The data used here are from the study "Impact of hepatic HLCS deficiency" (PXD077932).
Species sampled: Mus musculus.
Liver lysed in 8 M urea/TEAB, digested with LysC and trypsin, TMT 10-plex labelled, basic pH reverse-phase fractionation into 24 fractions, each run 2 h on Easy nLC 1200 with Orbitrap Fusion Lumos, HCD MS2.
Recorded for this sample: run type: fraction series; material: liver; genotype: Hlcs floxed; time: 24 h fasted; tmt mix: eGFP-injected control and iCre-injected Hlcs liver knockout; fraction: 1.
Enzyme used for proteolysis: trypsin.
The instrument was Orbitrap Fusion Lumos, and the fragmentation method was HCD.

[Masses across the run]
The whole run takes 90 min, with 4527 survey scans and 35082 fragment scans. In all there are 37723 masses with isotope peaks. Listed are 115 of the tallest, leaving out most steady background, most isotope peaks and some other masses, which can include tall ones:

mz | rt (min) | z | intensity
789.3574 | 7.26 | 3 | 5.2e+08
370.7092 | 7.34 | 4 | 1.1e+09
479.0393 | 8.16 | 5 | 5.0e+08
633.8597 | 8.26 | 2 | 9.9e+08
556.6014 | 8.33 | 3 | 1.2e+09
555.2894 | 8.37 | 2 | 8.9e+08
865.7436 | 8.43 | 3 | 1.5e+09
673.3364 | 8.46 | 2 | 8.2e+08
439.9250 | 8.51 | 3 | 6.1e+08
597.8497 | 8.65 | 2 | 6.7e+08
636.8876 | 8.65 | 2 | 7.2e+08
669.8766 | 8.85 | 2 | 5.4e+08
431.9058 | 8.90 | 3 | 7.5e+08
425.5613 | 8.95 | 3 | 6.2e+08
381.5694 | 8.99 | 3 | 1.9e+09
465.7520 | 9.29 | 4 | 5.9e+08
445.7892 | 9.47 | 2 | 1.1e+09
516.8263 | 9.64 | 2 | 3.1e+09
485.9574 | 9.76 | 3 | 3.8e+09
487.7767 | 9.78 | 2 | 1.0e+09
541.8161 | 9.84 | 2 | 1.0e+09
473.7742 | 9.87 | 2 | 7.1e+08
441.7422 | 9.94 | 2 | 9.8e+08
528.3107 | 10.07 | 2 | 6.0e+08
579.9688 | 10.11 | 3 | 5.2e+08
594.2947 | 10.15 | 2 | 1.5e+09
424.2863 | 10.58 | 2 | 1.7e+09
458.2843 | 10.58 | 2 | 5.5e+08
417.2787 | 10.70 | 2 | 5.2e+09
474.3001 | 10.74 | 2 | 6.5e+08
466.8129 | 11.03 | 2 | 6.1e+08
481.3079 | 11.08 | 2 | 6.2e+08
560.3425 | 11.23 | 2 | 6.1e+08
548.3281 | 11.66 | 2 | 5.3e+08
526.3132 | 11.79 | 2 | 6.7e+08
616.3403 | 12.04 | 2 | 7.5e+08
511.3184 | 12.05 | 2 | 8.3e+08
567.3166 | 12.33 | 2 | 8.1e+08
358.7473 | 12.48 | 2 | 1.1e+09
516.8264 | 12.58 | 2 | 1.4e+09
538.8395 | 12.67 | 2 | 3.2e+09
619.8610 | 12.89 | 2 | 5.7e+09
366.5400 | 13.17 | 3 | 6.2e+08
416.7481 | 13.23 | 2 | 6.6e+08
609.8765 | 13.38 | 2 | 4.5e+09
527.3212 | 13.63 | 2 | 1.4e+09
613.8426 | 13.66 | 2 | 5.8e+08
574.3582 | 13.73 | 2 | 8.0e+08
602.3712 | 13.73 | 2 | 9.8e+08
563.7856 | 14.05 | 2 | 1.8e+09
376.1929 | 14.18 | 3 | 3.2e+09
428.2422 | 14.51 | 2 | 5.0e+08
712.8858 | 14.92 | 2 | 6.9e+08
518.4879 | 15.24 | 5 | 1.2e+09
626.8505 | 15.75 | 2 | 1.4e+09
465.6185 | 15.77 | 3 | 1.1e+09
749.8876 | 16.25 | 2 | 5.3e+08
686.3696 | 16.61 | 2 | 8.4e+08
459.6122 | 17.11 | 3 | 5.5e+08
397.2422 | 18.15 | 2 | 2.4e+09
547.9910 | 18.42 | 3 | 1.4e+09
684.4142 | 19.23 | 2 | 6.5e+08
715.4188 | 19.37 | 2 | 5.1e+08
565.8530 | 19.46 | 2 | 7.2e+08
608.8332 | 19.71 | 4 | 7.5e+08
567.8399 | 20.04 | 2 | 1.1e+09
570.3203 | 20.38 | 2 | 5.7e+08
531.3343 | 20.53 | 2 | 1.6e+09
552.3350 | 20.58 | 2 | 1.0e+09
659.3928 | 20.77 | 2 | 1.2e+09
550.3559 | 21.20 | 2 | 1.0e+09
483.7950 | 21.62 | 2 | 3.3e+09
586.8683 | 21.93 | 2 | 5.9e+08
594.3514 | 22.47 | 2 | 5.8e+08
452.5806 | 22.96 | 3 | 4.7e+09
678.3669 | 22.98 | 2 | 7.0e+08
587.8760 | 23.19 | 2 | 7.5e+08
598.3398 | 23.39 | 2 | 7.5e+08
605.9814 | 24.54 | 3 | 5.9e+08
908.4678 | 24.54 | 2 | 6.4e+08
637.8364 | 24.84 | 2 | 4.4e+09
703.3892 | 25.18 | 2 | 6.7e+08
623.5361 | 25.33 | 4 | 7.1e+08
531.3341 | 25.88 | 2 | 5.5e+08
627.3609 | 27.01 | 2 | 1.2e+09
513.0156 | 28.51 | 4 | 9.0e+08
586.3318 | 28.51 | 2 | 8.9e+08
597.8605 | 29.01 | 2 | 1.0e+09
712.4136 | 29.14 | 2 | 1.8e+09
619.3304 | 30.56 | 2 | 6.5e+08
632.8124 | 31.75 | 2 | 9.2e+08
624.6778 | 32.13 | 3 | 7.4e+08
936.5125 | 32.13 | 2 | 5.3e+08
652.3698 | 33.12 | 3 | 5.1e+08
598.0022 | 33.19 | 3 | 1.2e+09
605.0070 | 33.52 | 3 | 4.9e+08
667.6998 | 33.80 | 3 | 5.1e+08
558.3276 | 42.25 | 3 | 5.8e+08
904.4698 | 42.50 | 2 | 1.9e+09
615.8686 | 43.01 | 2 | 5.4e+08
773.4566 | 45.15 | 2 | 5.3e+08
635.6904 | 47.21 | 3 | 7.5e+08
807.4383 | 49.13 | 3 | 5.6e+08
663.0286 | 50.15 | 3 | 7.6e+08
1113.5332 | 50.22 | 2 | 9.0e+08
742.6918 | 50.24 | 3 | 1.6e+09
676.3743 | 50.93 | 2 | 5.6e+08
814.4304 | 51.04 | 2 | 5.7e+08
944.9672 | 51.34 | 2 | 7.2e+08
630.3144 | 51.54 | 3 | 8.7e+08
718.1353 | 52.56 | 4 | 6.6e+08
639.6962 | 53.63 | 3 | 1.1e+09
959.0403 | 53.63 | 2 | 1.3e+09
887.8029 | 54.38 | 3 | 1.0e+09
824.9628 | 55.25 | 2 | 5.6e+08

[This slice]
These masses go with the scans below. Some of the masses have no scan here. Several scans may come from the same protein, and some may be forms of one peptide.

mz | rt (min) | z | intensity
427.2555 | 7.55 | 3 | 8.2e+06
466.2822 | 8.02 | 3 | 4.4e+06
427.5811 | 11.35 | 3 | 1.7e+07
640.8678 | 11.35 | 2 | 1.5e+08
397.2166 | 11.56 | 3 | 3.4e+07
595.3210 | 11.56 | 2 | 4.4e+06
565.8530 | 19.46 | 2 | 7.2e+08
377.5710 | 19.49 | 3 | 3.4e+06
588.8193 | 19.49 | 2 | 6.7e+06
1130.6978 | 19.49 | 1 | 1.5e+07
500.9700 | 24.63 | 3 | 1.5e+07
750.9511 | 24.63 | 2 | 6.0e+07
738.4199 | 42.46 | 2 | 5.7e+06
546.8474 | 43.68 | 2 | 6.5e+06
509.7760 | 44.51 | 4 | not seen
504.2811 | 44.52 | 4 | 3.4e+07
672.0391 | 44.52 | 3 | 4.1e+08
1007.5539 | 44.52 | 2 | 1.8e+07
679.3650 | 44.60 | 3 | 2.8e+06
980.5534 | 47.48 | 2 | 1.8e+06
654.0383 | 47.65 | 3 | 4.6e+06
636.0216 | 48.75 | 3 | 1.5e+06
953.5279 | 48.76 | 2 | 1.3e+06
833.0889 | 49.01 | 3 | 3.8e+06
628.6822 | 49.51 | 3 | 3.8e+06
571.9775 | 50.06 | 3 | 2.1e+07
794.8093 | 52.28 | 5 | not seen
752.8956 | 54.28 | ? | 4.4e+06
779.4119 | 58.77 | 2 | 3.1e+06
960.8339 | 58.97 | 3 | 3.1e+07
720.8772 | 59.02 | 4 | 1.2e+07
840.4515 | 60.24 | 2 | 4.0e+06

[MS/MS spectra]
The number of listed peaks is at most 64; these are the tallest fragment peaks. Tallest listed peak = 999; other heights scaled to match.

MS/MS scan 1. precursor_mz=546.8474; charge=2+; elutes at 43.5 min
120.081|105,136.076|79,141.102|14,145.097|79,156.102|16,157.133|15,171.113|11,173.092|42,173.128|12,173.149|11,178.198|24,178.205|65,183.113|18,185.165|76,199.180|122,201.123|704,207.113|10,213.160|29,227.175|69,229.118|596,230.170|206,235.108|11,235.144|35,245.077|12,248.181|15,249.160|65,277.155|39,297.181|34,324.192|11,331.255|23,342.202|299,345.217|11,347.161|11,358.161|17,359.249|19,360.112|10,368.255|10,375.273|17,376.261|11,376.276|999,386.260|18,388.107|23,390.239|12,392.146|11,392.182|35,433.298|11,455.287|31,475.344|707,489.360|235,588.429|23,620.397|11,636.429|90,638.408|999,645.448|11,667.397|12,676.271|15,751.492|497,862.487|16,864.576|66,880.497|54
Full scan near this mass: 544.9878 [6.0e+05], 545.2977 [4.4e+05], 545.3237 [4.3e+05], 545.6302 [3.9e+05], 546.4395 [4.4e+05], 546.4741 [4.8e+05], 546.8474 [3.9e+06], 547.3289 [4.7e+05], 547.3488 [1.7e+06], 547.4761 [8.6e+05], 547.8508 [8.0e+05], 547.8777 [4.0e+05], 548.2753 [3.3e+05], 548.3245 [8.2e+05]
Possible peptides:
- DIILYVK[TMT6plex] | 98%
From: eIF5-mimic protein 2 (Bzw1, Q9CQC6)
Explained peaks:
136.08	Imm-Y
199.18	internal II-28
201.12	a2
227.18	internal II
229.12	b2
230.17	whole tag
249.16	internal LY-28
277.16	internal LY
324.19	b3-18
342.20	b3
359.25	y1-17
376.28	y1
390.24	internal ILY
455.29	b4
475.34	y2
620.40	y3-18
638.41	y3
751.49	y4
864.58	y5

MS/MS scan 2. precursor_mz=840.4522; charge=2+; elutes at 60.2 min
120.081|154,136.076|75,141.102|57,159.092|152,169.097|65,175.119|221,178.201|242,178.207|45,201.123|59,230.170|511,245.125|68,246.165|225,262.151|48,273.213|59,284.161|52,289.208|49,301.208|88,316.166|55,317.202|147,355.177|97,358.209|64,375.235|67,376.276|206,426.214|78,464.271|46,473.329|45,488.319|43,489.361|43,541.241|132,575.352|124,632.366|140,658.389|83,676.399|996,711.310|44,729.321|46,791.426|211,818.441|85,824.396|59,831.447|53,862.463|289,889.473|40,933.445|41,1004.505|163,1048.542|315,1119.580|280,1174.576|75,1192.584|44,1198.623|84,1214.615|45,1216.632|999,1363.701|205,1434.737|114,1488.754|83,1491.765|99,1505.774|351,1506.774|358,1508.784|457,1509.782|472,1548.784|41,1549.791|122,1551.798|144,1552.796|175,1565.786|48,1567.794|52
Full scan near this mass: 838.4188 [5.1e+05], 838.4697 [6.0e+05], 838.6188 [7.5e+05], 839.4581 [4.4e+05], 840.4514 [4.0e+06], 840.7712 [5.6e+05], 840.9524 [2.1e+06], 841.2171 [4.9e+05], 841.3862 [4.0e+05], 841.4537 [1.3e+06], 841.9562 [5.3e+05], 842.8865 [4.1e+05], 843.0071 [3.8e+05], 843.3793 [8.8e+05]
Possible peptides: unassigned

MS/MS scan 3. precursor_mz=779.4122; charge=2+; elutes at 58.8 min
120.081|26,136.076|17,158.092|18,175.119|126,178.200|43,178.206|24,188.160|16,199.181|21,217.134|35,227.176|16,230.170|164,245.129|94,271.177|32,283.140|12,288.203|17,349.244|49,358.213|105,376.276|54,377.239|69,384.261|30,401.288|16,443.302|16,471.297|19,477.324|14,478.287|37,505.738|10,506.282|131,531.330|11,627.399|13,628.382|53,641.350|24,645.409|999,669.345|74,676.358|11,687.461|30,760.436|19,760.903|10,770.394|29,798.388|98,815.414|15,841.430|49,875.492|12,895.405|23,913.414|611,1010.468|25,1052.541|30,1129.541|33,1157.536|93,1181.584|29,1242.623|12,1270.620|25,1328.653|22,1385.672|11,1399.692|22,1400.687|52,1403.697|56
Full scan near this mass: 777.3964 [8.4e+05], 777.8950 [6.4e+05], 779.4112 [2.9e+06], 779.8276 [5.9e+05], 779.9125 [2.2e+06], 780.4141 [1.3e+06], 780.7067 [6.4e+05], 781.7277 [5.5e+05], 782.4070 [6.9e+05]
Possible peptides:
- [TMT6plex]-FEYEDPFLIR | 99%
From: Cytochrome P450 2D9 (Cyp2d9, P11714)
Explained peaks:
120.08	Imm-F
136.08	Imm-Y
158.09	y1-17
175.12	y1
199.18	internal LI-28
217.13	internal PF-28
227.18	internal LI
230.17	whole tag
245.13	internal PF
271.18	y2-17
288.20	y2
349.24	a1
358.21	internal PFL
377.24	b1
384.26	y3-17
401.29	y3
471.30	internal PFLI
478.29	a2
506.28	b2
531.33	y4-17
628.38	y5-17
641.35	a3
645.41	y5
669.35	b3
760.44	y6
770.39	a4
798.39	b4
895.41	b5-18
913.41	b5
1010.47	b6
1052.54	y8
1129.54	a7
1157.54	b7
1181.58	y9
1242.62	a8
1270.62	b8

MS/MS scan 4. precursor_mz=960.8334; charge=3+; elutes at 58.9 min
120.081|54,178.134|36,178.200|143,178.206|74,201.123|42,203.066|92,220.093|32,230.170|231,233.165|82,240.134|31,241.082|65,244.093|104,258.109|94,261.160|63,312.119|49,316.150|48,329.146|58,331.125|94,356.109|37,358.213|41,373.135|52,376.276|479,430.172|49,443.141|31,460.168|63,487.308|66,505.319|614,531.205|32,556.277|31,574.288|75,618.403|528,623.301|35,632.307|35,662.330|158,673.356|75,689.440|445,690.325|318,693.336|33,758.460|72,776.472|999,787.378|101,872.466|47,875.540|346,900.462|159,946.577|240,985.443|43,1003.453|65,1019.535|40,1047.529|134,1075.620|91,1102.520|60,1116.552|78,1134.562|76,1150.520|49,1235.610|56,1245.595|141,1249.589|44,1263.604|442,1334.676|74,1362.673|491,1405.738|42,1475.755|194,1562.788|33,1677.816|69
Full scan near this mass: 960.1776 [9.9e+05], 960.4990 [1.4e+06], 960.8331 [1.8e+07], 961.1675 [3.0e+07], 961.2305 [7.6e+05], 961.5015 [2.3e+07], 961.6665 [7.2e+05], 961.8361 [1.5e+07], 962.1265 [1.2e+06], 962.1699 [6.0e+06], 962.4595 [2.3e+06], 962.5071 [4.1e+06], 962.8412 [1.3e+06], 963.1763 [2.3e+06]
Possible peptides:
- LFYEHPIFSEVISDQEAVSALEK[TMT6plex] | 99%
From: L-serine dehydratase/L-threonine deaminase (Sds, Q8VBT2)
Explained peaks:
120.08	Imm-F
201.12	internal IS
203.07	internal SD
230.17	whole tag
233.17	a2
244.09	internal DQ
258.11	internal QE
261.16	b2
316.15	internal SEV
329.15	internal QEA
331.13	internal SDQ
358.21	internal PIF
373.14	internal DQE
376.28	y1
430.17	internal YEH
460.17	internal SDQE
487.31	y2-18
505.32	y2
574.29	internal PIFSE
618.40	y3
623.30	b10-18^2+
632.31	b10^2+
662.33	a5
673.36	internal PIFSEV
689.44	y4
690.33	b5
758.46	y5-18
776.47	y5
787.38	b6
872.47	a7
875.54	y6
900.46	b7
946.58	y7
1019.54	a8
1047.53	b8
1075.62	y8
1116.55	b9-18
1134.56	b9
1235.61	a10
1245.60	b10-18
1263.60	b10
1334.68	a11
1362.67	b11
1405.74	y11
1475.76	b12
1562.79	b13
1677.82	b14

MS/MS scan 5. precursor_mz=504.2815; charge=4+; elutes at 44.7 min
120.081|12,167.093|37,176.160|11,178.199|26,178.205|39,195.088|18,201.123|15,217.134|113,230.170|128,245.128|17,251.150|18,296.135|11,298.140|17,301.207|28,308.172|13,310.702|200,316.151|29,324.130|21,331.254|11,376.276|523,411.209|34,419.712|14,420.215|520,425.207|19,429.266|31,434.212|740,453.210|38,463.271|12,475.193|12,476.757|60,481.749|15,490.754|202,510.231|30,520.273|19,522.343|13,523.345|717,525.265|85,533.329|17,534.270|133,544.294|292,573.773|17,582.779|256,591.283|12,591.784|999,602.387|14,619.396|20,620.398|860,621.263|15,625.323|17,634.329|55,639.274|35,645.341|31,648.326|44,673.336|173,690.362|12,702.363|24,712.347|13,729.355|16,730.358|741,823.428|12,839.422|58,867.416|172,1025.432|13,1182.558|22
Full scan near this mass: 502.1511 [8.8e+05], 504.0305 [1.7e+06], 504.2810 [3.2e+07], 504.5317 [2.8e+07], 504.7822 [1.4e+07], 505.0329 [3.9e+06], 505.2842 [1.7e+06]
Possible peptides:
- [TMT6plex]-AQDEGHLSDIVPFK[TMT6plex] | 99%
From: Trifunctional enzyme subunit beta, mitochondrial (Hadhb, Q99JY0)
Explained peaks:
120.08	Imm-F
167.09	internal GH-28
195.09	internal GH
201.12	internal LS
217.13	internal PF-28
230.17	whole tag
245.13	internal PF
251.15	internal HL
298.14	internal LSD-18
301.21	b1
308.17	internal GHL
310.70	y3^2+
316.15	internal LSD
324.13	internal EGH
376.28	y1
425.21	b6-18^2+
429.27	b2
434.21	b6^2+
453.21	internal HLSD
481.75	b7-18^2+
490.75	b7^2+
523.35	y2
525.27	b8-18^2+
534.27	b8^2+
544.29	b3
582.78	b9-18^2+
591.78	b9^2+
602.39	y3-18
620.40	y3
645.34	a4
648.33	b10^2+
673.34	b4
702.36	a5
712.35	b5-18
730.36	b5
839.42	a6
867.42	b6
1182.56	b9

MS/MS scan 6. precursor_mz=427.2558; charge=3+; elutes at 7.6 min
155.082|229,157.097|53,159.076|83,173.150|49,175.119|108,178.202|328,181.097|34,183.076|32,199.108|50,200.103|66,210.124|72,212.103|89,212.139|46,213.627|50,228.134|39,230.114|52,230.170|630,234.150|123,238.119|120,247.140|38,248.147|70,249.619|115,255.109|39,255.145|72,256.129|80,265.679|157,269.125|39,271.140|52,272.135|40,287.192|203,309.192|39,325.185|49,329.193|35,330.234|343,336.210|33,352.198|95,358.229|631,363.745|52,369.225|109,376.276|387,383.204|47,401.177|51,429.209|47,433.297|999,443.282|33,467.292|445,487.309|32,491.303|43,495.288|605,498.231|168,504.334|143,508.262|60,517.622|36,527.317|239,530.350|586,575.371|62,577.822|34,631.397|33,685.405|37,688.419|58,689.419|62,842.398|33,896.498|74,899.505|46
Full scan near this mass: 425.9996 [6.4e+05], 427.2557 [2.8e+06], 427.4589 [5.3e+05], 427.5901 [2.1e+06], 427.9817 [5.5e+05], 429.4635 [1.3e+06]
Possible peptides:
- [TMT6plex]-GAHPGTPGK[TMT6plex] | 99%
From: Treacle protein (Tcof1, O08784)
Explained peaks:
155.08	internal PG
159.08	internal GT
181.10	internal TP-18
199.11	internal TP
230.17	whole tag
238.12	internal PGT-18
248.15	b3^2+
256.13	internal PGT
265.68	y3^2+
287.19	b1
325.19	b5^2+
330.23	a2
358.23	b2
376.28	y1
433.30	y2
467.29	a3
495.29	b3
530.35	y3
631.40	y4
688.42	y5

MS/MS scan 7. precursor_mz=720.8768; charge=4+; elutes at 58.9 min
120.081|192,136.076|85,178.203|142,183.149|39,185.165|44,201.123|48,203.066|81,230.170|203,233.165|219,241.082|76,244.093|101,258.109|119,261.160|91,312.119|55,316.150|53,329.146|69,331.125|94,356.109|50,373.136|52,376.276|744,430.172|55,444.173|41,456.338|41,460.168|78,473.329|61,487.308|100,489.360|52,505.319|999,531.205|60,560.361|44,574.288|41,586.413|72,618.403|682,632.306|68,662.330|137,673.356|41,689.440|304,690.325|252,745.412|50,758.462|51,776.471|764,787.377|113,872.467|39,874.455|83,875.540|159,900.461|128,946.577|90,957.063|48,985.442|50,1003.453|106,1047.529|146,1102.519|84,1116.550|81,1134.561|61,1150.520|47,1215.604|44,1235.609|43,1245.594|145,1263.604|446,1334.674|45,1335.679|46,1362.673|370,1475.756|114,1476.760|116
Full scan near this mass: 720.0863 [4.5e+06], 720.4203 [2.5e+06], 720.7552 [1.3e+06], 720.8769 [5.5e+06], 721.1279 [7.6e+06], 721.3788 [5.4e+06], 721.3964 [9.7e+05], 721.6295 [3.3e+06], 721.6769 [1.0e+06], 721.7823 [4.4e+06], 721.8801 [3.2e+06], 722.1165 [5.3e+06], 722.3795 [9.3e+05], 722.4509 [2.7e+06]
The same neutral mass as scan 4, at another charge and at about the same time. Shared peaks include scan 4's b12, y1, y2, y3, y4, y5, y6 and y7.
Possible peptides:
- LFYEHPIFSEVISDQEAVSALEK[TMT6plex] | 99%
From: L-serine dehydratase/L-threonine deaminase (Sds, Q8VBT2)
Explained peaks:
120.08	Imm-F
136.08	Imm-Y
201.12	internal IS
203.07	internal SD
230.17	whole tag
233.17	a2
244.09	internal DQ
258.11	internal QE
261.16	b2
316.15	internal SEV
329.15	internal QEA
331.13	internal SDQ
373.14	internal DQE
376.28	y1
430.17	internal YEH
444.17	internal DQEA
460.17	internal SDQE
487.31	y2-18
505.32	y2
574.29	internal PIFSE
618.40	y3
632.31	b10^2+
662.33	a5
673.36	internal PIFSEV
689.44	y4
690.33	b5
758.46	y5-18
776.47	y5
787.38	b6
872.47	a7
875.54	y6
900.46	b7
946.58	y7
1047.53	b8
1116.55	b9-18
1134.56	b9
1235.61	a10
1245.59	b10-18
1263.60	b10
1334.67	a11
1335.68	a11 M+1
1362.67	b11
1475.76	b12
1476.76	b12 M+1

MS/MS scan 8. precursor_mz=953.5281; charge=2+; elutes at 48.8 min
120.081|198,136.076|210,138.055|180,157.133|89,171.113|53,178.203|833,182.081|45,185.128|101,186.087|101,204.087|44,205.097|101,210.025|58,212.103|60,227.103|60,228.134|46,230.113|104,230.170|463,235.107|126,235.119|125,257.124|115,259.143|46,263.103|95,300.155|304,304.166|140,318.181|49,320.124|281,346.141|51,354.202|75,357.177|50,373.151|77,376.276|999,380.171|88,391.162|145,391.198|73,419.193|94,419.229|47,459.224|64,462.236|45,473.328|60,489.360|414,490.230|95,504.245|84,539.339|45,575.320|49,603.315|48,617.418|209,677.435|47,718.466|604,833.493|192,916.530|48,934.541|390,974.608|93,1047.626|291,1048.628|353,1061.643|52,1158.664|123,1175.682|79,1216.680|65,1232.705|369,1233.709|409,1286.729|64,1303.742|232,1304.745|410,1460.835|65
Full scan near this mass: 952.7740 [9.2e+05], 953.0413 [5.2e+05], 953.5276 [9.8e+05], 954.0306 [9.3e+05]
Possible peptides:
- LADFGVAGQLTDTQIK[TMT6plex] | 99%
From: Serine/threonine-protein kinase 24 (Stk24, Q99KH8) (or a close relative)
Explained peaks:
120.08	Imm-F
157.13	a2
171.11	internal VA
185.13	b2
186.09	internal GQ
205.10	internal FG
212.10	internal TQ-18
228.13	internal GVA
230.11	internal TQ
230.17	whole tag
235.11	internal DF-28
257.12	internal AGQ
263.10	internal DF
300.16	b3
304.17	internal FGV
320.12	internal DFG
376.28	y1
391.16	internal ADFG
419.19	internal DFGV
489.36	y2
504.25	b5
575.32	a6
603.32	b6
617.42	y3
718.47	y4
833.49	y5
916.53	y6-18
934.54	y6
1047.63	y7
1048.63	y7 M+1
1158.66	y8-17
1175.68	y8
1232.71	y9
1233.71	y9 M+1
1303.74	y10

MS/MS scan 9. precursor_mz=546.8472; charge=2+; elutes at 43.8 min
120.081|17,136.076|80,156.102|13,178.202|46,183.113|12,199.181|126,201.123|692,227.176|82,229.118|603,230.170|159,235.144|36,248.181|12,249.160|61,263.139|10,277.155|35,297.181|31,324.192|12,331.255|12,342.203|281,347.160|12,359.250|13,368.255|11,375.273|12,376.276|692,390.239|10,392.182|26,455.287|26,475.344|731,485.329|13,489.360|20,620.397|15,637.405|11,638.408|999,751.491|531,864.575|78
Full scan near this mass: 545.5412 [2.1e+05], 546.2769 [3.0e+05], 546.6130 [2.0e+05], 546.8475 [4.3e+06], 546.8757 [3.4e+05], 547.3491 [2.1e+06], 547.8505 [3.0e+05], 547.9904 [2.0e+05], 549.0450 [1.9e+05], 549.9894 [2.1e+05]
Same precursor as scan 1 and at about the same time. The peaks in common include scan 1's b2, b3, b4, y1, y2, y3, y4 and y5.
Possible peptides:
- DIILYVK[TMT6plex] | 98%
From: eIF5-mimic protein 2 (Bzw1, Q9CQC6)
Explained peaks:
136.08	Imm-Y
199.18	internal II-28
201.12	a2
227.18	internal II
229.12	b2
230.17	whole tag
235.14	internal YV-28
249.16	internal LY-28
263.14	internal YV
277.16	internal LY
324.19	b3-18
342.20	b3
359.25	y1-17
376.28	y1
390.24	internal ILY
455.29	b4
475.34	y2
620.40	y3-18
638.41	y3
751.49	y4
864.58	y5

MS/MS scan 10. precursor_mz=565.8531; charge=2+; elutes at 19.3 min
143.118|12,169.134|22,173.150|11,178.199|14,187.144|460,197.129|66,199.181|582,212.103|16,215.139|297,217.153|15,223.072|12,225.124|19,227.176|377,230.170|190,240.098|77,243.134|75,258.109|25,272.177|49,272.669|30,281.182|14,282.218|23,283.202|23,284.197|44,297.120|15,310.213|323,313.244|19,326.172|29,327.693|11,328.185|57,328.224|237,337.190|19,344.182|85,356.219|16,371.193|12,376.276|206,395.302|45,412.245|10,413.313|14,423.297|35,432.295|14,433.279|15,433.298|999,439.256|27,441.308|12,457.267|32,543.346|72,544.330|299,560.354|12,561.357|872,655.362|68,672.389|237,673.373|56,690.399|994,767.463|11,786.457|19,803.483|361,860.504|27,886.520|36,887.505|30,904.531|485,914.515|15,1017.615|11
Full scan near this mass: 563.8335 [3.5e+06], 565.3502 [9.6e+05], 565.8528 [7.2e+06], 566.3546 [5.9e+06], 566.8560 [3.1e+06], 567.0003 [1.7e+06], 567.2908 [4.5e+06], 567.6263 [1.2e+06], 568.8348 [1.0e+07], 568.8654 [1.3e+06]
Possible peptides:
- LITLEQGK[TMT6plex] | 99%
From: Methylmalonate-semialdehyde/malonate-semialdehyde dehydrogenase [acylating], mitochondrial (Aldh6a1, Q9EQ20)
Explained peaks:
187.14	internal IT-28
197.13	internal IT-18
199.18	a2
215.14	internal IT
225.12	internal LE-18
227.18	b2
230.17	whole tag
240.10	internal EQ-18
243.13	internal LE
258.11	internal EQ
310.21	b3-18
326.17	internal TLE-18
328.22	b3
337.19	y4-17^2+
344.18	internal TLE
371.19	internal LEQ
376.28	y1
413.31	a4
423.30	b4-18
433.30	y2
441.31	b4
457.27	internal ITLE
543.35	y3-18
544.33	y3-17
561.36	y3
672.39	y4-18
673.37	y4-17
690.40	y4
786.46	y5-17
803.48	y5
886.52	y6-18
887.51	y6-17
904.53	y6
1017.62	y7

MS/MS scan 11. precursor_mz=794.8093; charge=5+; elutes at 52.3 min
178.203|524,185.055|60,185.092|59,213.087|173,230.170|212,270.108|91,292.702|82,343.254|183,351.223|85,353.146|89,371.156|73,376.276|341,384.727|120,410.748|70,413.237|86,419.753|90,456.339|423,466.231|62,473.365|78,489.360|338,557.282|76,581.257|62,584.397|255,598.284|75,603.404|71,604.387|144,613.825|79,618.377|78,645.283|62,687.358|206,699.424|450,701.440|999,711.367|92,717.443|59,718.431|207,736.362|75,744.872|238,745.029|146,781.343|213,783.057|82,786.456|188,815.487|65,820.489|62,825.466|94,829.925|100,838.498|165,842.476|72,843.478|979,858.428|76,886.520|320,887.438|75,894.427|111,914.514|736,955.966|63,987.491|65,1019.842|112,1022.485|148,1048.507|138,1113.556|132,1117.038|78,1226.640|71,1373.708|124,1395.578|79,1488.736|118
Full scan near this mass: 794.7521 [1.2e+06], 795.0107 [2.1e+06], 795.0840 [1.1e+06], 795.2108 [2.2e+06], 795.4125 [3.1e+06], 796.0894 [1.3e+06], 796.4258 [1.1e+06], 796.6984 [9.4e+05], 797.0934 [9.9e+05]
Possible peptides:
- [TMT6plex]-LLQDSGAPDGTLNIIHGQHDAVN[Deamidated]FIC[Carbamidomethyl]DHPDIK[TMT6plex] | 99%
From: Methylmalonate-semialdehyde/malonate-semialdehyde dehydrogenase [acylating], mitochondrial (Aldh6a1, Q9EQ20)
Explained peaks:
185.09	internal PD-28
213.09	internal PD
230.17	whole tag
270.11	internal PDG
343.25	b1
351.22	y4^2+
371.16	internal PDGT
376.28	y1
410.75	y5-18^2+
419.75	y5^2+
456.34	b2
489.36	y2
557.28	y7^2+
584.40	b3
598.28	internal PDGTLN
604.39	y3
613.83	y8^2+
687.36	y9^2+
699.42	b4
701.44	y4
736.36	y10-17^2+
744.87	y10^2+
745.03	y17^3+
786.46	b5
815.49	a6
820.49	y5-18
825.47	b6-18
829.93	y12^2+
838.50	y5
843.48	b6
858.43	y20^3+
886.52	a7
887.44	y13^2+
914.51	b7
955.97	y14^2+
1048.51	y16^2+
1113.56	y7
1117.04	y17^2+
1226.64	y8
1373.71	y9
1488.74	y10

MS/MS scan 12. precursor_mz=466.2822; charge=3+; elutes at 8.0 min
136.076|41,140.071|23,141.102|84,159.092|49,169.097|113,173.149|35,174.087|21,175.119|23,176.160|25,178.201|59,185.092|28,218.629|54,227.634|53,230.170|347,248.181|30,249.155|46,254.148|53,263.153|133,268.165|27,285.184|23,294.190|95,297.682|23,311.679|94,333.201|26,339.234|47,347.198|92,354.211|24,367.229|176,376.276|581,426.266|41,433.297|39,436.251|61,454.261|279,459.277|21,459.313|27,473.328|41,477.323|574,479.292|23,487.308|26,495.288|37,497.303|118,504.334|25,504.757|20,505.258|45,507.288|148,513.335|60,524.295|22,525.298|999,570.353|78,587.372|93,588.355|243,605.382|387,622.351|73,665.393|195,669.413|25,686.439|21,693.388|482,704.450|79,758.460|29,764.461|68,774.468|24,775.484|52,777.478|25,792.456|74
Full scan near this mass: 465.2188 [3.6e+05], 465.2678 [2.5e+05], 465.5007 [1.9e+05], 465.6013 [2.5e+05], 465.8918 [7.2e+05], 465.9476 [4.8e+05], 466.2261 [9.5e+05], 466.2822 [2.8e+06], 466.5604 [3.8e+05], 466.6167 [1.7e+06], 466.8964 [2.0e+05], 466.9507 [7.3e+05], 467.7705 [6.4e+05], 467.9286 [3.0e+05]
Possible peptides:
- [TMT6plex]-HSAPAVQTK[TMT6plex] | 99%
From: Trifunctional enzyme subunit beta, mitochondrial (Hadhb, Q99JY0)
Explained peaks:
141.10	internal AP-28
169.10	internal AP
218.63	b2-18^2+
227.63	b2^2+
230.17	whole tag
254.15	b3-18^2+
263.15	b3^2+
268.17	internal PAV
294.19	y3-18^2+
311.68	b4^2+
339.23	a1
347.20	b5^2+
367.23	b1
376.28	y1
426.27	a2
436.25	b2-18
454.26	b2
459.31	y2-18
477.32	y2
497.30	a3
507.29	b3-18
525.30	b3
587.37	y3-18
588.36	y3-17
605.38	y3
622.35	b4
665.39	a5
686.44	y4-18
693.39	b5
704.45	y4
758.46	y5-17
764.46	a6
775.48	y5
792.46	b6

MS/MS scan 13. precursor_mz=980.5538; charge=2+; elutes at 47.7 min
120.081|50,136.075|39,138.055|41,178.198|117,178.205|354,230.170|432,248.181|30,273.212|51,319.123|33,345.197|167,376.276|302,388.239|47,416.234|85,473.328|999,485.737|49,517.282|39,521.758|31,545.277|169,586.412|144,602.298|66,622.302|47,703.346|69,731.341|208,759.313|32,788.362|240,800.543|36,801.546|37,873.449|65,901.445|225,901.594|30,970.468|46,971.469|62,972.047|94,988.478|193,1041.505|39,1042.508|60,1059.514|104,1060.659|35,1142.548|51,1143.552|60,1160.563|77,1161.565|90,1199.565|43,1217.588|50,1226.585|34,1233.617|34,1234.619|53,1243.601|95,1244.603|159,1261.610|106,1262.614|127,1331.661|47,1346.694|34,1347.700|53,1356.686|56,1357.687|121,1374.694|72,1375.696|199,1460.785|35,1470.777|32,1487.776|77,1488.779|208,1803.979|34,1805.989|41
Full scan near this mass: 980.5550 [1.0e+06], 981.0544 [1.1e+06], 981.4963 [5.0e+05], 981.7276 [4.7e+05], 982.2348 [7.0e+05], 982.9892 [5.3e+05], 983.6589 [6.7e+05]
Possible peptides:
- [TMT6plex]-DAEGEGLSATTLLPK[TMT6plex] | 99%
From: Prenylated Rab acceptor protein 1 (Rabac1, Q9Z0S9)
Explained peaks:
230.17	whole tag
345.20	b1
376.28	y1
388.24	a2
416.23	b2
473.33	y2
517.28	a3
545.28	b3
586.41	y3
602.30	b4
703.35	a5
731.34	b5
788.36	b6
800.54	y5
801.55	y5 M+1
873.45	a7
901.45	b7
901.59	y6
970.47	b8-18
972.05	prec-17^2+
988.48	b8
1041.51	b9-18
1059.51	b9
1142.55	b10-18
1143.55	b10-18 M+1
1160.56	b10
1161.57	b10 M+1
1233.62	a11
1243.60	b11-18
1261.61	b11
1262.61	b11 M+1
1346.69	a12
1347.70	a12 M+1
1356.69	b12-18
1374.69	b12
1487.78	b13

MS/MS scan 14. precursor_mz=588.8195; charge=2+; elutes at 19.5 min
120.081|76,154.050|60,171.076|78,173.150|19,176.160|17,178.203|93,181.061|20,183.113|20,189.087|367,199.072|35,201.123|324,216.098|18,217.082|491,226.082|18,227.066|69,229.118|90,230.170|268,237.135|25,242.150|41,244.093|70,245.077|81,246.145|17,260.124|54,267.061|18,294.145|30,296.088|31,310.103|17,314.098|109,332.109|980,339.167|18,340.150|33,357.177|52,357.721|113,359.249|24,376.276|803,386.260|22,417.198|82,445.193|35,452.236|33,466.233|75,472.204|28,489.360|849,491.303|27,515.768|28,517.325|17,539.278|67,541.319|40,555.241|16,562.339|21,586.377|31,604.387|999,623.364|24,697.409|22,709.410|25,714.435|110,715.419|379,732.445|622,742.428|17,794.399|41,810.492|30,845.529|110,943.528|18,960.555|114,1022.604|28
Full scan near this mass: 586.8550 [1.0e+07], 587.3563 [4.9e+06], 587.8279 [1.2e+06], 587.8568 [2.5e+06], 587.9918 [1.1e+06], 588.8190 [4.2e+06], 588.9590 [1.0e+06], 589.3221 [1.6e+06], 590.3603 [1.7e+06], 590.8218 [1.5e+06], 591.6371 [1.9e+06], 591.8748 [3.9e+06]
Possible peptides:
- SEDLQDLK[TMT6plex] | 99%
From: Transferrin receptor protein 2 (Tfr2, Q9JKX3)
Explained peaks:
189.09	a2
199.07	b2-18
201.12	internal DL-28
216.10	internal QD-28
217.08	b2
227.07	internal ED-18
229.12	internal DL
230.17	whole tag
242.15	internal LQ
244.09	internal QD
245.08	internal ED
314.10	b3-18
332.11	b3
357.18	internal DLQ
357.72	y4-18^2+
359.25	y1-17
376.28	y1
417.20	a4
445.19	b4
472.20	internal DLQD
489.36	y2
555.24	b5-18
586.38	y3-18
604.39	y3
714.44	y4-18
715.42	y4-17
732.45	y4
845.53	y5
943.53	y6-17
960.56	y6

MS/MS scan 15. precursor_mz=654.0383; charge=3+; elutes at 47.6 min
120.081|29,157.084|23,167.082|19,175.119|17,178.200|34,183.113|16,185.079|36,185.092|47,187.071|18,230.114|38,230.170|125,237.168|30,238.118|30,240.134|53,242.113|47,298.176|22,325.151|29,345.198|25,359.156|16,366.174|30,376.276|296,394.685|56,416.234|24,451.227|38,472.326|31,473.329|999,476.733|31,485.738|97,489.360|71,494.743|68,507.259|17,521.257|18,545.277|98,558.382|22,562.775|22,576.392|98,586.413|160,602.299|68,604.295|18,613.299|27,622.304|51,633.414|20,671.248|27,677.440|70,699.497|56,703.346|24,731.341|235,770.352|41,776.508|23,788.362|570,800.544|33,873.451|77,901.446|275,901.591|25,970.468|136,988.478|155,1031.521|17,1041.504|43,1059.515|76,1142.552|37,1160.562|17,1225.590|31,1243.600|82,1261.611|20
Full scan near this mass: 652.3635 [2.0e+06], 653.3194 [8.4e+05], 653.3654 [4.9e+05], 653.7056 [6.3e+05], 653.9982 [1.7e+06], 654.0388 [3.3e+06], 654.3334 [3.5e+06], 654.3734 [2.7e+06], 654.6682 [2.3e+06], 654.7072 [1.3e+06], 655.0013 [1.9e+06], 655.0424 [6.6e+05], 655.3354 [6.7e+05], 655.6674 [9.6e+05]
The same neutral mass as scan 13, at another charge and at about the same time. The peaks in common include that scan's b9, b10, b11, y1, y2, y3, y5 and y6.
Possible peptides:
- [TMT6plex]-DAEGEGLSATTLLPK[TMT6plex] | 99%
From: Prenylated Rab acceptor protein 1 (Rabac1, Q9Z0S9)
Explained peaks:
187.07	internal EG
230.17	whole tag
237.17	y2^2+
345.20	b1
376.28	y1
416.23	b2
473.33	y2
545.28	b3
586.41	y3
602.30	b4
699.50	y4
703.35	a5
731.34	b5
770.35	b6-18
788.36	b6
800.54	y5
873.45	a7
901.45	b7
901.59	y6
970.47	b8-18
988.48	b8
1031.52	a9
1041.50	b9-18
1059.52	b9
1142.55	b10-18
1160.56	b10
1243.60	b11-18
1261.61	b11

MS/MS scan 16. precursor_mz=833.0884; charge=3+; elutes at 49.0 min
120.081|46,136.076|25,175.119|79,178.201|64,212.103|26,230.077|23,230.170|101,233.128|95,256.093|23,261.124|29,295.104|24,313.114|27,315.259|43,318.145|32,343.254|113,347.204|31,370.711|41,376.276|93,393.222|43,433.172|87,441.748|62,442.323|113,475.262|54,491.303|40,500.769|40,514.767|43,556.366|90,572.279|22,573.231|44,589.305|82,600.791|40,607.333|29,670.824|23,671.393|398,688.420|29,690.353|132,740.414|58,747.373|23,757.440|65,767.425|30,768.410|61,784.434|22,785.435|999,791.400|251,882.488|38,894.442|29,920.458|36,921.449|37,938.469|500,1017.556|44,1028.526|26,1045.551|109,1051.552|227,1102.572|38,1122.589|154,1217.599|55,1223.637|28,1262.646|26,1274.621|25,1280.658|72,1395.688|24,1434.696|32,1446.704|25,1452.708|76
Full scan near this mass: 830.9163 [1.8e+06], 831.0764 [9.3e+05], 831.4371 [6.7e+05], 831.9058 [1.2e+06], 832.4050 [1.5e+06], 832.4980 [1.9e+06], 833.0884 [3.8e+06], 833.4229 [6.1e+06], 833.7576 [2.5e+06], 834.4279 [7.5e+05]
Possible peptides:
- [TMT6plex]-IVNDNPYGN[Deamidated]GTAIFTTNGATAR | 99%
From: Methylmalonate-semialdehyde/malonate-semialdehyde dehydrogenase [acylating], mitochondrial (Aldh6a1, Q9EQ20)
Explained peaks:
120.08	Imm-F
136.08	Imm-Y
175.12	y1
212.10	internal NP
230.08	internal ND
230.17	whole tag
233.13	internal PY-28
261.12	internal PY
315.26	a1
318.15	internal PYG
343.25	b1
347.20	y3
433.17	internal PYGN[Deamidated]
442.32	b2
475.26	y5
556.37	b3
572.28	y6-17
589.31	y6
671.39	b4
690.35	y7
757.44	a5
767.43	b5-18
768.41	b5-17
785.44	b5
791.40	y8
882.49	b6
920.46	y9-18
921.45	y9-17
938.47	y9
1017.56	a7
1028.53	b7-17
1045.55	b7
1051.55	y10
1102.57	b8
1122.59	y11
1217.60	b9
1223.64	y12
1262.65	y13-18
1274.62	b10
1280.66	y13
1395.69	y14
1434.70	y15-18
1446.70	b12
1452.71	y15

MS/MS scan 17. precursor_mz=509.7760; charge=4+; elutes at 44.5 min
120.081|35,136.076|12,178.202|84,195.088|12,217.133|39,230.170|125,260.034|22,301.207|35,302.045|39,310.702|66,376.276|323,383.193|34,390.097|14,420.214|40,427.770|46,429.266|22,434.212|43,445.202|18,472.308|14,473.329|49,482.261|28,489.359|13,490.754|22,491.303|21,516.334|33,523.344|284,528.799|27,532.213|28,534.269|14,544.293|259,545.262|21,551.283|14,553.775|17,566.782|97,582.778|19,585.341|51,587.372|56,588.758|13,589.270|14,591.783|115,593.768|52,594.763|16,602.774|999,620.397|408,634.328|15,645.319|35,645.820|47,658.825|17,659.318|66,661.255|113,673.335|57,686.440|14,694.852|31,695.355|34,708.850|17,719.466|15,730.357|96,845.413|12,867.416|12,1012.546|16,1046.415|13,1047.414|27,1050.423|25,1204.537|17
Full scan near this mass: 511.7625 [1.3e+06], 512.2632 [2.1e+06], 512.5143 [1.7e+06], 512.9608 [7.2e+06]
Compared with scan 5, the neutral mass is about 21.98 Da heavier. Recurring here: that scan's b6, b6^2+, b7^2+, b8^2+, y1, y2, y3 and y3^2+. Shifted by that mass, divided by the ion's charge: scan 5's b9 to 1204.54, b9^2+ to 602.77, b10^2+ to 659.32.
Possible peptides:
- [TMT6plex]-AQDEGHLSDIVPFK[TMT6plex] + a sodium ion in place of a proton (+21.982 Da) (site open) | 90%
From: Trifunctional enzyme subunit beta, mitochondrial (Hadhb, Q99JY0)
Explained peaks:
120.08	Imm-F
195.09	internal GH
230.17	whole tag
301.21	b1
310.70	y3^2+
376.28	y1
429.27	b2
434.21	b6^2+
490.75	b7^2+
523.34	y2
528.80	y7^2+
534.27	b8^2+
544.29	b3
585.34	y8^2+
593.77	b9-18^2+
602.77	b9^2+
620.40	y3
659.32	b10^2+
673.34	b4
708.85	b11^2+
719.47	y4
730.36	b5
867.42	b6
1204.54	b9

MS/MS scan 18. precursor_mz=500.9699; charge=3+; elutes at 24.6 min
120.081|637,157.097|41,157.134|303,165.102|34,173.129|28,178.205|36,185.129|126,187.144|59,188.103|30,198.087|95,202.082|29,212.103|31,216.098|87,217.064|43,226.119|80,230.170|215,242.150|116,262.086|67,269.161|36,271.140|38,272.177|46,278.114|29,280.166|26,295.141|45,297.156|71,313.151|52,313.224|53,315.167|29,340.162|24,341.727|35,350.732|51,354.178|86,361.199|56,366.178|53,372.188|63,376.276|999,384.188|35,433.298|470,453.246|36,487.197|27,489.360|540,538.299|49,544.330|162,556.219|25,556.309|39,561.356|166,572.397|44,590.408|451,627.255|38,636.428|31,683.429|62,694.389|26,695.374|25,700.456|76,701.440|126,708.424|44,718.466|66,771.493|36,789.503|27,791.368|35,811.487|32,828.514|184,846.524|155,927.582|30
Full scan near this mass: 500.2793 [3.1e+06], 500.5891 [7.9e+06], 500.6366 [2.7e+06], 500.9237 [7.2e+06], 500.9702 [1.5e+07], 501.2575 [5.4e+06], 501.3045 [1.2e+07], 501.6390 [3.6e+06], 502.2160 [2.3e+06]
Possible peptides:
- ALGVNTVGAQTLK[TMT6plex] | 99%
From: L-serine dehydratase/L-threonine deaminase (Sds, Q8VBT2)
Explained peaks:
157.10	internal GV
157.13	a2
185.13	b2
188.10	internal NT-28
198.09	internal NT-18
216.10	internal NT
230.17	whole tag
242.15	b3
271.14	internal GVN
297.16	internal VNT-18
315.17	internal VNT
350.73	y4-18^2+
372.19	internal GVNT
376.28	y1
489.36	y2
538.30	b6-18
556.31	b6
572.40	y3-18
590.41	y3
694.39	b8-18
695.37	b8-17
700.46	y4-18
701.44	y4-17
718.47	y4
771.49	y5-18
789.50	y5
828.51	y6-18
846.52	y6
927.58	y7-18

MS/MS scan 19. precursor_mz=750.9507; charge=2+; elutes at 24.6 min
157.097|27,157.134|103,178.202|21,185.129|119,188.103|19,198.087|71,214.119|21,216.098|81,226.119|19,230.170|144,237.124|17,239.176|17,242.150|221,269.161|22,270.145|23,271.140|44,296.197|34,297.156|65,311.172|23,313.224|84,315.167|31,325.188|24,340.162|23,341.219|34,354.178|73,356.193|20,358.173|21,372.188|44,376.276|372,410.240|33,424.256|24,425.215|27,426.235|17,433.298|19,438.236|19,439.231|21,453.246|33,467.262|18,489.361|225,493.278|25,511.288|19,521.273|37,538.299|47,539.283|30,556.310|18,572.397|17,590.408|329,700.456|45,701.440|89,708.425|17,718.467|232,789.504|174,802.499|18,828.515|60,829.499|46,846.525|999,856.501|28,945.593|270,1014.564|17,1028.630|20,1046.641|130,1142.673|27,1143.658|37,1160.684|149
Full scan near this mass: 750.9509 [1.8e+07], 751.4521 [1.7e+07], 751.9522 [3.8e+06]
Same neutral mass as scan 18, in a different charge state and at about the same time. The peaks in common include scan 18's b3, b6, y1, y2, y3, y4, y5 and y6.
Possible peptides:
- ALGVNTVGAQTLK[TMT6plex] | 99%
From: L-serine dehydratase/L-threonine deaminase (Sds, Q8VBT2)
Explained peaks:
157.10	internal GV
157.13	a2
185.13	b2
188.10	internal NT-28
198.09	internal NT-18
214.12	internal VN
216.10	internal NT
230.17	whole tag
242.15	b3
271.14	internal GVN
297.16	internal VNT-18
313.22	a4
315.17	internal VNT
341.22	b4
356.19	internal VGAQ
358.17	internal GAQT
372.19	internal GVNT
376.28	y1
438.24	b5-17
489.36	y2
538.30	b6-18
539.28	b6-17
556.31	b6
572.40	y3-18
590.41	y3
700.46	y4-18
701.44	y4-17
718.47	y4
789.50	y5
828.52	y6-18
829.50	y6-17
846.53	y6
945.59	y7
1028.63	y8-18
1046.64	y8
1142.67	y9-18
1143.66	y9-17
1160.68	y9

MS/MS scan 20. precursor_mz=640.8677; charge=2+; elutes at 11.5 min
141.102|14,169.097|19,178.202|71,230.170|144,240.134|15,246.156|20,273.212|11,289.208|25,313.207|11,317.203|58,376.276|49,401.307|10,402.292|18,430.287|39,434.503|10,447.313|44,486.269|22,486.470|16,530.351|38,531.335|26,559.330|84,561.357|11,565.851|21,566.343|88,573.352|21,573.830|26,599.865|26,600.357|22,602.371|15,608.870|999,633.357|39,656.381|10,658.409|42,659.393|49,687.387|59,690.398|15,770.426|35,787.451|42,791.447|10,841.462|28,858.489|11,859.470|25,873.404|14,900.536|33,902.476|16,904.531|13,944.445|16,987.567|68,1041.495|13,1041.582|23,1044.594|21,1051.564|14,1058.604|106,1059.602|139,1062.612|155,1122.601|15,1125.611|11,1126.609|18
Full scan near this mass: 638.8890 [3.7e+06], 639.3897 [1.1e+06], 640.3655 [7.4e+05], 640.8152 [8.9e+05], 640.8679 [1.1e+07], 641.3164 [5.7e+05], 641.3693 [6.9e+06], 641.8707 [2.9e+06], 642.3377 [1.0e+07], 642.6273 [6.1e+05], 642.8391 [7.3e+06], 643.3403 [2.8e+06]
Possible peptides:
- [TMT6plex]-SLEQM[Oxidation]AK[TMT6plex] | 85%
- anything else | 15%
From: Trifunctional enzyme subunit beta, mitochondrial (Hadhb, Q99JY0)
Explained peaks:
230.17	whole tag
289.21	a1
317.20	b1
376.28	y1
402.29	a2
430.29	b2
447.31	y2
530.35	y3-64
531.34	a3
559.33	b3
608.87	prec-64^2+
658.41	y4-64
659.39	a4
687.39	b4
770.43	b5-64
787.45	y5-64
841.46	b6-64
900.54	y6-64

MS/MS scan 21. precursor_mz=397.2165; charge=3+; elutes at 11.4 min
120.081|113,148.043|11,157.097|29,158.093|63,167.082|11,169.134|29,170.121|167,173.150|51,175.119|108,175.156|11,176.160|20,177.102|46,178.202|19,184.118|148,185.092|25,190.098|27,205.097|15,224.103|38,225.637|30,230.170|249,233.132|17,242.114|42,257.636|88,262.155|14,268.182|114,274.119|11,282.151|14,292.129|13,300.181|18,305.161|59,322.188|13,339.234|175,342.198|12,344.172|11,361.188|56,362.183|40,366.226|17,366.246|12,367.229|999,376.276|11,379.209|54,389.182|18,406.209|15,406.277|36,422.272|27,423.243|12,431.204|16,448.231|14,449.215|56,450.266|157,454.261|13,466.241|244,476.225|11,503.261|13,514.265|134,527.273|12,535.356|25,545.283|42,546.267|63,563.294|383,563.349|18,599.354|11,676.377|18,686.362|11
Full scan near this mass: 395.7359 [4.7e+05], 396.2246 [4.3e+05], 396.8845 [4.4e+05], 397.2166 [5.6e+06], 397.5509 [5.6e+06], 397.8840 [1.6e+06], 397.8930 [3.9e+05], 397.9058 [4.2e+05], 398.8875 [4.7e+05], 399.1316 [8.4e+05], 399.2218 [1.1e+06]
Possible peptides:
- [TMT6plex]-HM[Oxidation]LPSGFR | 99%
From: Large ribosomal subunit protein eL32 (Rpl32, P62911)
Explained peaks:
120.08	Imm-F
157.10	internal PS-28
158.09	y1-17
167.08	internal PS-18
175.12	y1
177.10	internal GF-28
184.12	b1^2+
185.09	internal PS
205.10	internal GF
224.10	internal PSG-18
230.17	whole tag
242.11	internal PSG
257.64	b2^2+
274.12	internal SGF-18
282.15	y5^2+
292.13	internal SGF
305.16	y2-17
322.19	y2
339.23	a1
362.18	y3-17
367.23	b1
379.21	y3
389.18	internal PSGF
448.23	y4-18
449.22	y4-17
450.27	b2-64
466.24	y4
514.27	b2
545.28	y5-18
546.27	y5-17
563.29	y5
563.35	b3-64
599.35	a3
676.38	y6

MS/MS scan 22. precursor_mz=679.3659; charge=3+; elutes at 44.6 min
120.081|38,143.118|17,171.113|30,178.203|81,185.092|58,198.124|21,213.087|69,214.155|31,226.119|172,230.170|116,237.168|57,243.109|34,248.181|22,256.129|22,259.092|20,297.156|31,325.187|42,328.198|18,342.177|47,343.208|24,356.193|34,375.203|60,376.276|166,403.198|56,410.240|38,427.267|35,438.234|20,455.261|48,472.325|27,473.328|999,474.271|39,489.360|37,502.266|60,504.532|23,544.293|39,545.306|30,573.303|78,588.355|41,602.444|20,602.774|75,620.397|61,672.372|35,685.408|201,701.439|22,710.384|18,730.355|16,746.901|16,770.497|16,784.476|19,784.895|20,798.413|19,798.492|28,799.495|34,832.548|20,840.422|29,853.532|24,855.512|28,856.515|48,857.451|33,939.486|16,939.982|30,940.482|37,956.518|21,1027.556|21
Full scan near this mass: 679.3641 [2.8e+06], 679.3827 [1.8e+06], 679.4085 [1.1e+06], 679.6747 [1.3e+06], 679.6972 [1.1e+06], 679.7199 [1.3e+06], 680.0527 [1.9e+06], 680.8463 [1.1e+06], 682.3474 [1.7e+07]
Possible peptides:
- [TMT6plex]-AQDEGHLSDIVPFK[TMT6plex] with a sodium ion in place of a proton (+21.982 Da); the site is not settled | 20%
- [TMT6plex]-AQDEGHLSDIVFPK[TMT6plex], carrying a sodium ion in place of a proton (+21.982 Da) at an undetermined site | 15%
- anything else | 65%
From: Trifunctional enzyme subunit beta, mitochondrial (Hadhb, Q99JY0), if the peptide is right
Explained peaks for the first candidate:
120.08	Imm-F
230.17	whole tag
376.28	y1
544.29	b3
602.77	b9^2+
620.40	y3
730.36	b5
746.90	y11^2+
832.55	y5

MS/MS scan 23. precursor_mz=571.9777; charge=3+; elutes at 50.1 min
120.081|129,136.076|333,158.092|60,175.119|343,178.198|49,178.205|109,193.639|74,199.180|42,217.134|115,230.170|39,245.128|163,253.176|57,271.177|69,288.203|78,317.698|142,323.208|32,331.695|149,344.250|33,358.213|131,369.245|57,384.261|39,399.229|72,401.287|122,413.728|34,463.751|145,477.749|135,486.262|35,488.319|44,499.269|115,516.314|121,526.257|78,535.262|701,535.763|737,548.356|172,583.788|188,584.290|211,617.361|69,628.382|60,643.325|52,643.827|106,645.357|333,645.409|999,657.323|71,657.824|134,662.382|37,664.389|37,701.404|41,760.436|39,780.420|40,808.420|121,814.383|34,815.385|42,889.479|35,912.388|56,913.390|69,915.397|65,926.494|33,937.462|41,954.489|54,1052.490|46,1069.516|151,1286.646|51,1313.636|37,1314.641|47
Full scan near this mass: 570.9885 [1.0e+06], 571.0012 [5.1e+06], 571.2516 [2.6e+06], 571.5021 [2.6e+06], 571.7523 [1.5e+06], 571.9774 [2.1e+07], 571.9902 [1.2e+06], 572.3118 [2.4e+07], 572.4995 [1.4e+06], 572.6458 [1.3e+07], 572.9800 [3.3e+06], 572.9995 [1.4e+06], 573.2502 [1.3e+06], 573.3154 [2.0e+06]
Relative to scan 3, this peptide measures about 156.10 Da heavier. Shared peaks include scan 3's y1, y2, y3, y5 and y6. Moved by the same mass: that scan's b2 to 662.38 (b3 here), b4 to 954.49 (b5 here), b5 to 1069.52 (b6 here), b7 to 1313.64 (b8 here).
Possible peptides:
- [TMT6plex]-RFEYEDPFLIR | 99%
From: Cytochrome P450 2D9 (Cyp2d9, P11714)
Explained peaks:
120.08	Imm-F
136.08	Imm-Y
158.09	y1-17
175.12	y1
193.64	b1^2+
217.13	internal PF-28
230.17	whole tag
245.13	internal PF
271.18	y2-17
288.20	y2
323.21	y5^2+
331.70	b3^2+
358.21	internal PFL
384.26	y3-17
401.29	y3
477.75	b5^2+
516.31	b2-17
526.26	b6-18^2+
535.26	b6^2+
535.76	b6^2+ M+1
548.36	y4
583.79	b7^2+
584.29	b7^2+ M+1
628.38	y5-17
645.36	b3-17
645.41	y5
657.32	b8^2+
662.38	b3
760.44	y6
808.42	b4-17
889.48	y7
926.49	a5
937.46	b5-17
954.49	b5
1052.49	b6-17
1069.52	b6
1313.64	b8
1314.64	b8 M+1

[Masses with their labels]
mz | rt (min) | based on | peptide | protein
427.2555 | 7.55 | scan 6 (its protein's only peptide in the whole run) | [TMT6plex]-GAHPGTPGK[TMT6plex] | Tcof1 (rests on one peptide)
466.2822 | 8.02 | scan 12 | [TMT6plex]-HSAPAVQTK[TMT6plex] | Hadhb
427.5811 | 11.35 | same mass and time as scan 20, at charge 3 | [TMT6plex]-SLEQM[Oxidation]AK[TMT6plex] | Hadhb
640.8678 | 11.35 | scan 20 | [TMT6plex]-SLEQM[Oxidation]AK[TMT6plex] | Hadhb
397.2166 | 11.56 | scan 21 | [TMT6plex]-HM[Oxidation]LPSGFR | Rpl32
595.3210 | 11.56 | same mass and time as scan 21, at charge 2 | [TMT6plex]-HM[Oxidation]LPSGFR | Rpl32
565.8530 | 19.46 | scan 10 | LITLEQGK[TMT6plex] | Aldh6a1
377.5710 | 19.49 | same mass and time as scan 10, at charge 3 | LITLEQGK[TMT6plex] | Aldh6a1
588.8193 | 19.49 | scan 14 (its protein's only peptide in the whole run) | SEDLQDLK[TMT6plex] | Tfr2 (rests on one peptide)
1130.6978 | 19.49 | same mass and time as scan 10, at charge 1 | LITLEQGK[TMT6plex] | Aldh6a1
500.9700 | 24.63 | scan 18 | ALGVNTVGAQTLK[TMT6plex] | Sds
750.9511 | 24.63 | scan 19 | ALGVNTVGAQTLK[TMT6plex] | Sds
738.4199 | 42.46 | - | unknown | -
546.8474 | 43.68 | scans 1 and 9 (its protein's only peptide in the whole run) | DIILYVK[TMT6plex] | Bzw1 (rests on one peptide)
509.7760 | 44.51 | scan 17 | [TMT6plex]-AQDEGHLSDIVPFK[TMT6plex] and a sodium ion in place of a proton (+21.982 Da), position not fixed by the fragments | Hadhb
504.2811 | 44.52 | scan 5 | [TMT6plex]-AQDEGHLSDIVPFK[TMT6plex] | Hadhb
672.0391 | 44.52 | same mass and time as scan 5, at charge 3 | [TMT6plex]-AQDEGHLSDIVPFK[TMT6plex] | Hadhb
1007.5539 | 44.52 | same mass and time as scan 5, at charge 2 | [TMT6plex]-AQDEGHLSDIVPFK[TMT6plex] | Hadhb
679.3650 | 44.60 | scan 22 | [TMT6plex]-AQDEGHLSDIVPFK[TMT6plex] + a sodium ion in place of a proton (+21.982 Da) (site open) (only a guess) | Hadhb, if the peptide is right
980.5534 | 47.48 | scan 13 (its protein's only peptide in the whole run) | [TMT6plex]-DAEGEGLSATTLLPK[TMT6plex] | Rabac1 (rests on one peptide)
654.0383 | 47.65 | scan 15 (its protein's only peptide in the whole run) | [TMT6plex]-DAEGEGLSATTLLPK[TMT6plex] | Rabac1 (rests on one peptide)
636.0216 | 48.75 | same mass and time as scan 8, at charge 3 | LADFGVAGQLTDTQIK[TMT6plex] | Stk24 (or a close relative)
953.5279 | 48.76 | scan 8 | LADFGVAGQLTDTQIK[TMT6plex] | Stk24 (or a close relative)
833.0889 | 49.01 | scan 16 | [TMT6plex]-IVNDNPYGN[Deamidated]GTAIFTTNGATAR | Aldh6a1
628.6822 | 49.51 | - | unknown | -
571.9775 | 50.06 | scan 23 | [TMT6plex]-RFEYEDPFLIR | Cyp2d9
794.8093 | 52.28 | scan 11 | [TMT6plex]-LLQDSGAPDGTLNIIHGQHDAVN[Deamidated]FIC[Carbamidomethyl]DHPDIK[TMT6plex] | Aldh6a1
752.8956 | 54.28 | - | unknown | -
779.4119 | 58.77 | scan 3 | [TMT6plex]-FEYEDPFLIR | Cyp2d9
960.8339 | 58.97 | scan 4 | LFYEHPIFSEVISDQEAVSALEK[TMT6plex] | Sds
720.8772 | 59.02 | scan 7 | LFYEHPIFSEVISDQEAVSALEK[TMT6plex] | Sds
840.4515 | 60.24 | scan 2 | unknown | -

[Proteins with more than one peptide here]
- Scans 3 and 23: 2 peptides of Cytochrome P450 2D9 (Cyp2d9, P11714). These scans cover residues 197-207 of its 504 residues.
- Scans 4, 7, 18 and 19: 2 peptides of L-serine dehydratase/L-threonine deaminase (Sds, Q8VBT2). These scans cover residues 222-257 of its 327 residues.
- Scans 5, 12, 17 and 20: 3 peptides of Trifunctional enzyme subunit beta, mitochondrial (Hadhb, Q99JY0). These scans cover residues 34-42, 256-269 and 286-292 of its 475 residues. Scan 22 may belong here too.
- Scans 10, 11 and 16: 3 peptides of Methylmalonate-semialdehyde/malonate-semialdehyde dehydrogenase [acylating], mitochondrial (Aldh6a1, Q9EQ20). These scans cover residues 122-129, 224-255 and 437-458 of its 535 residues.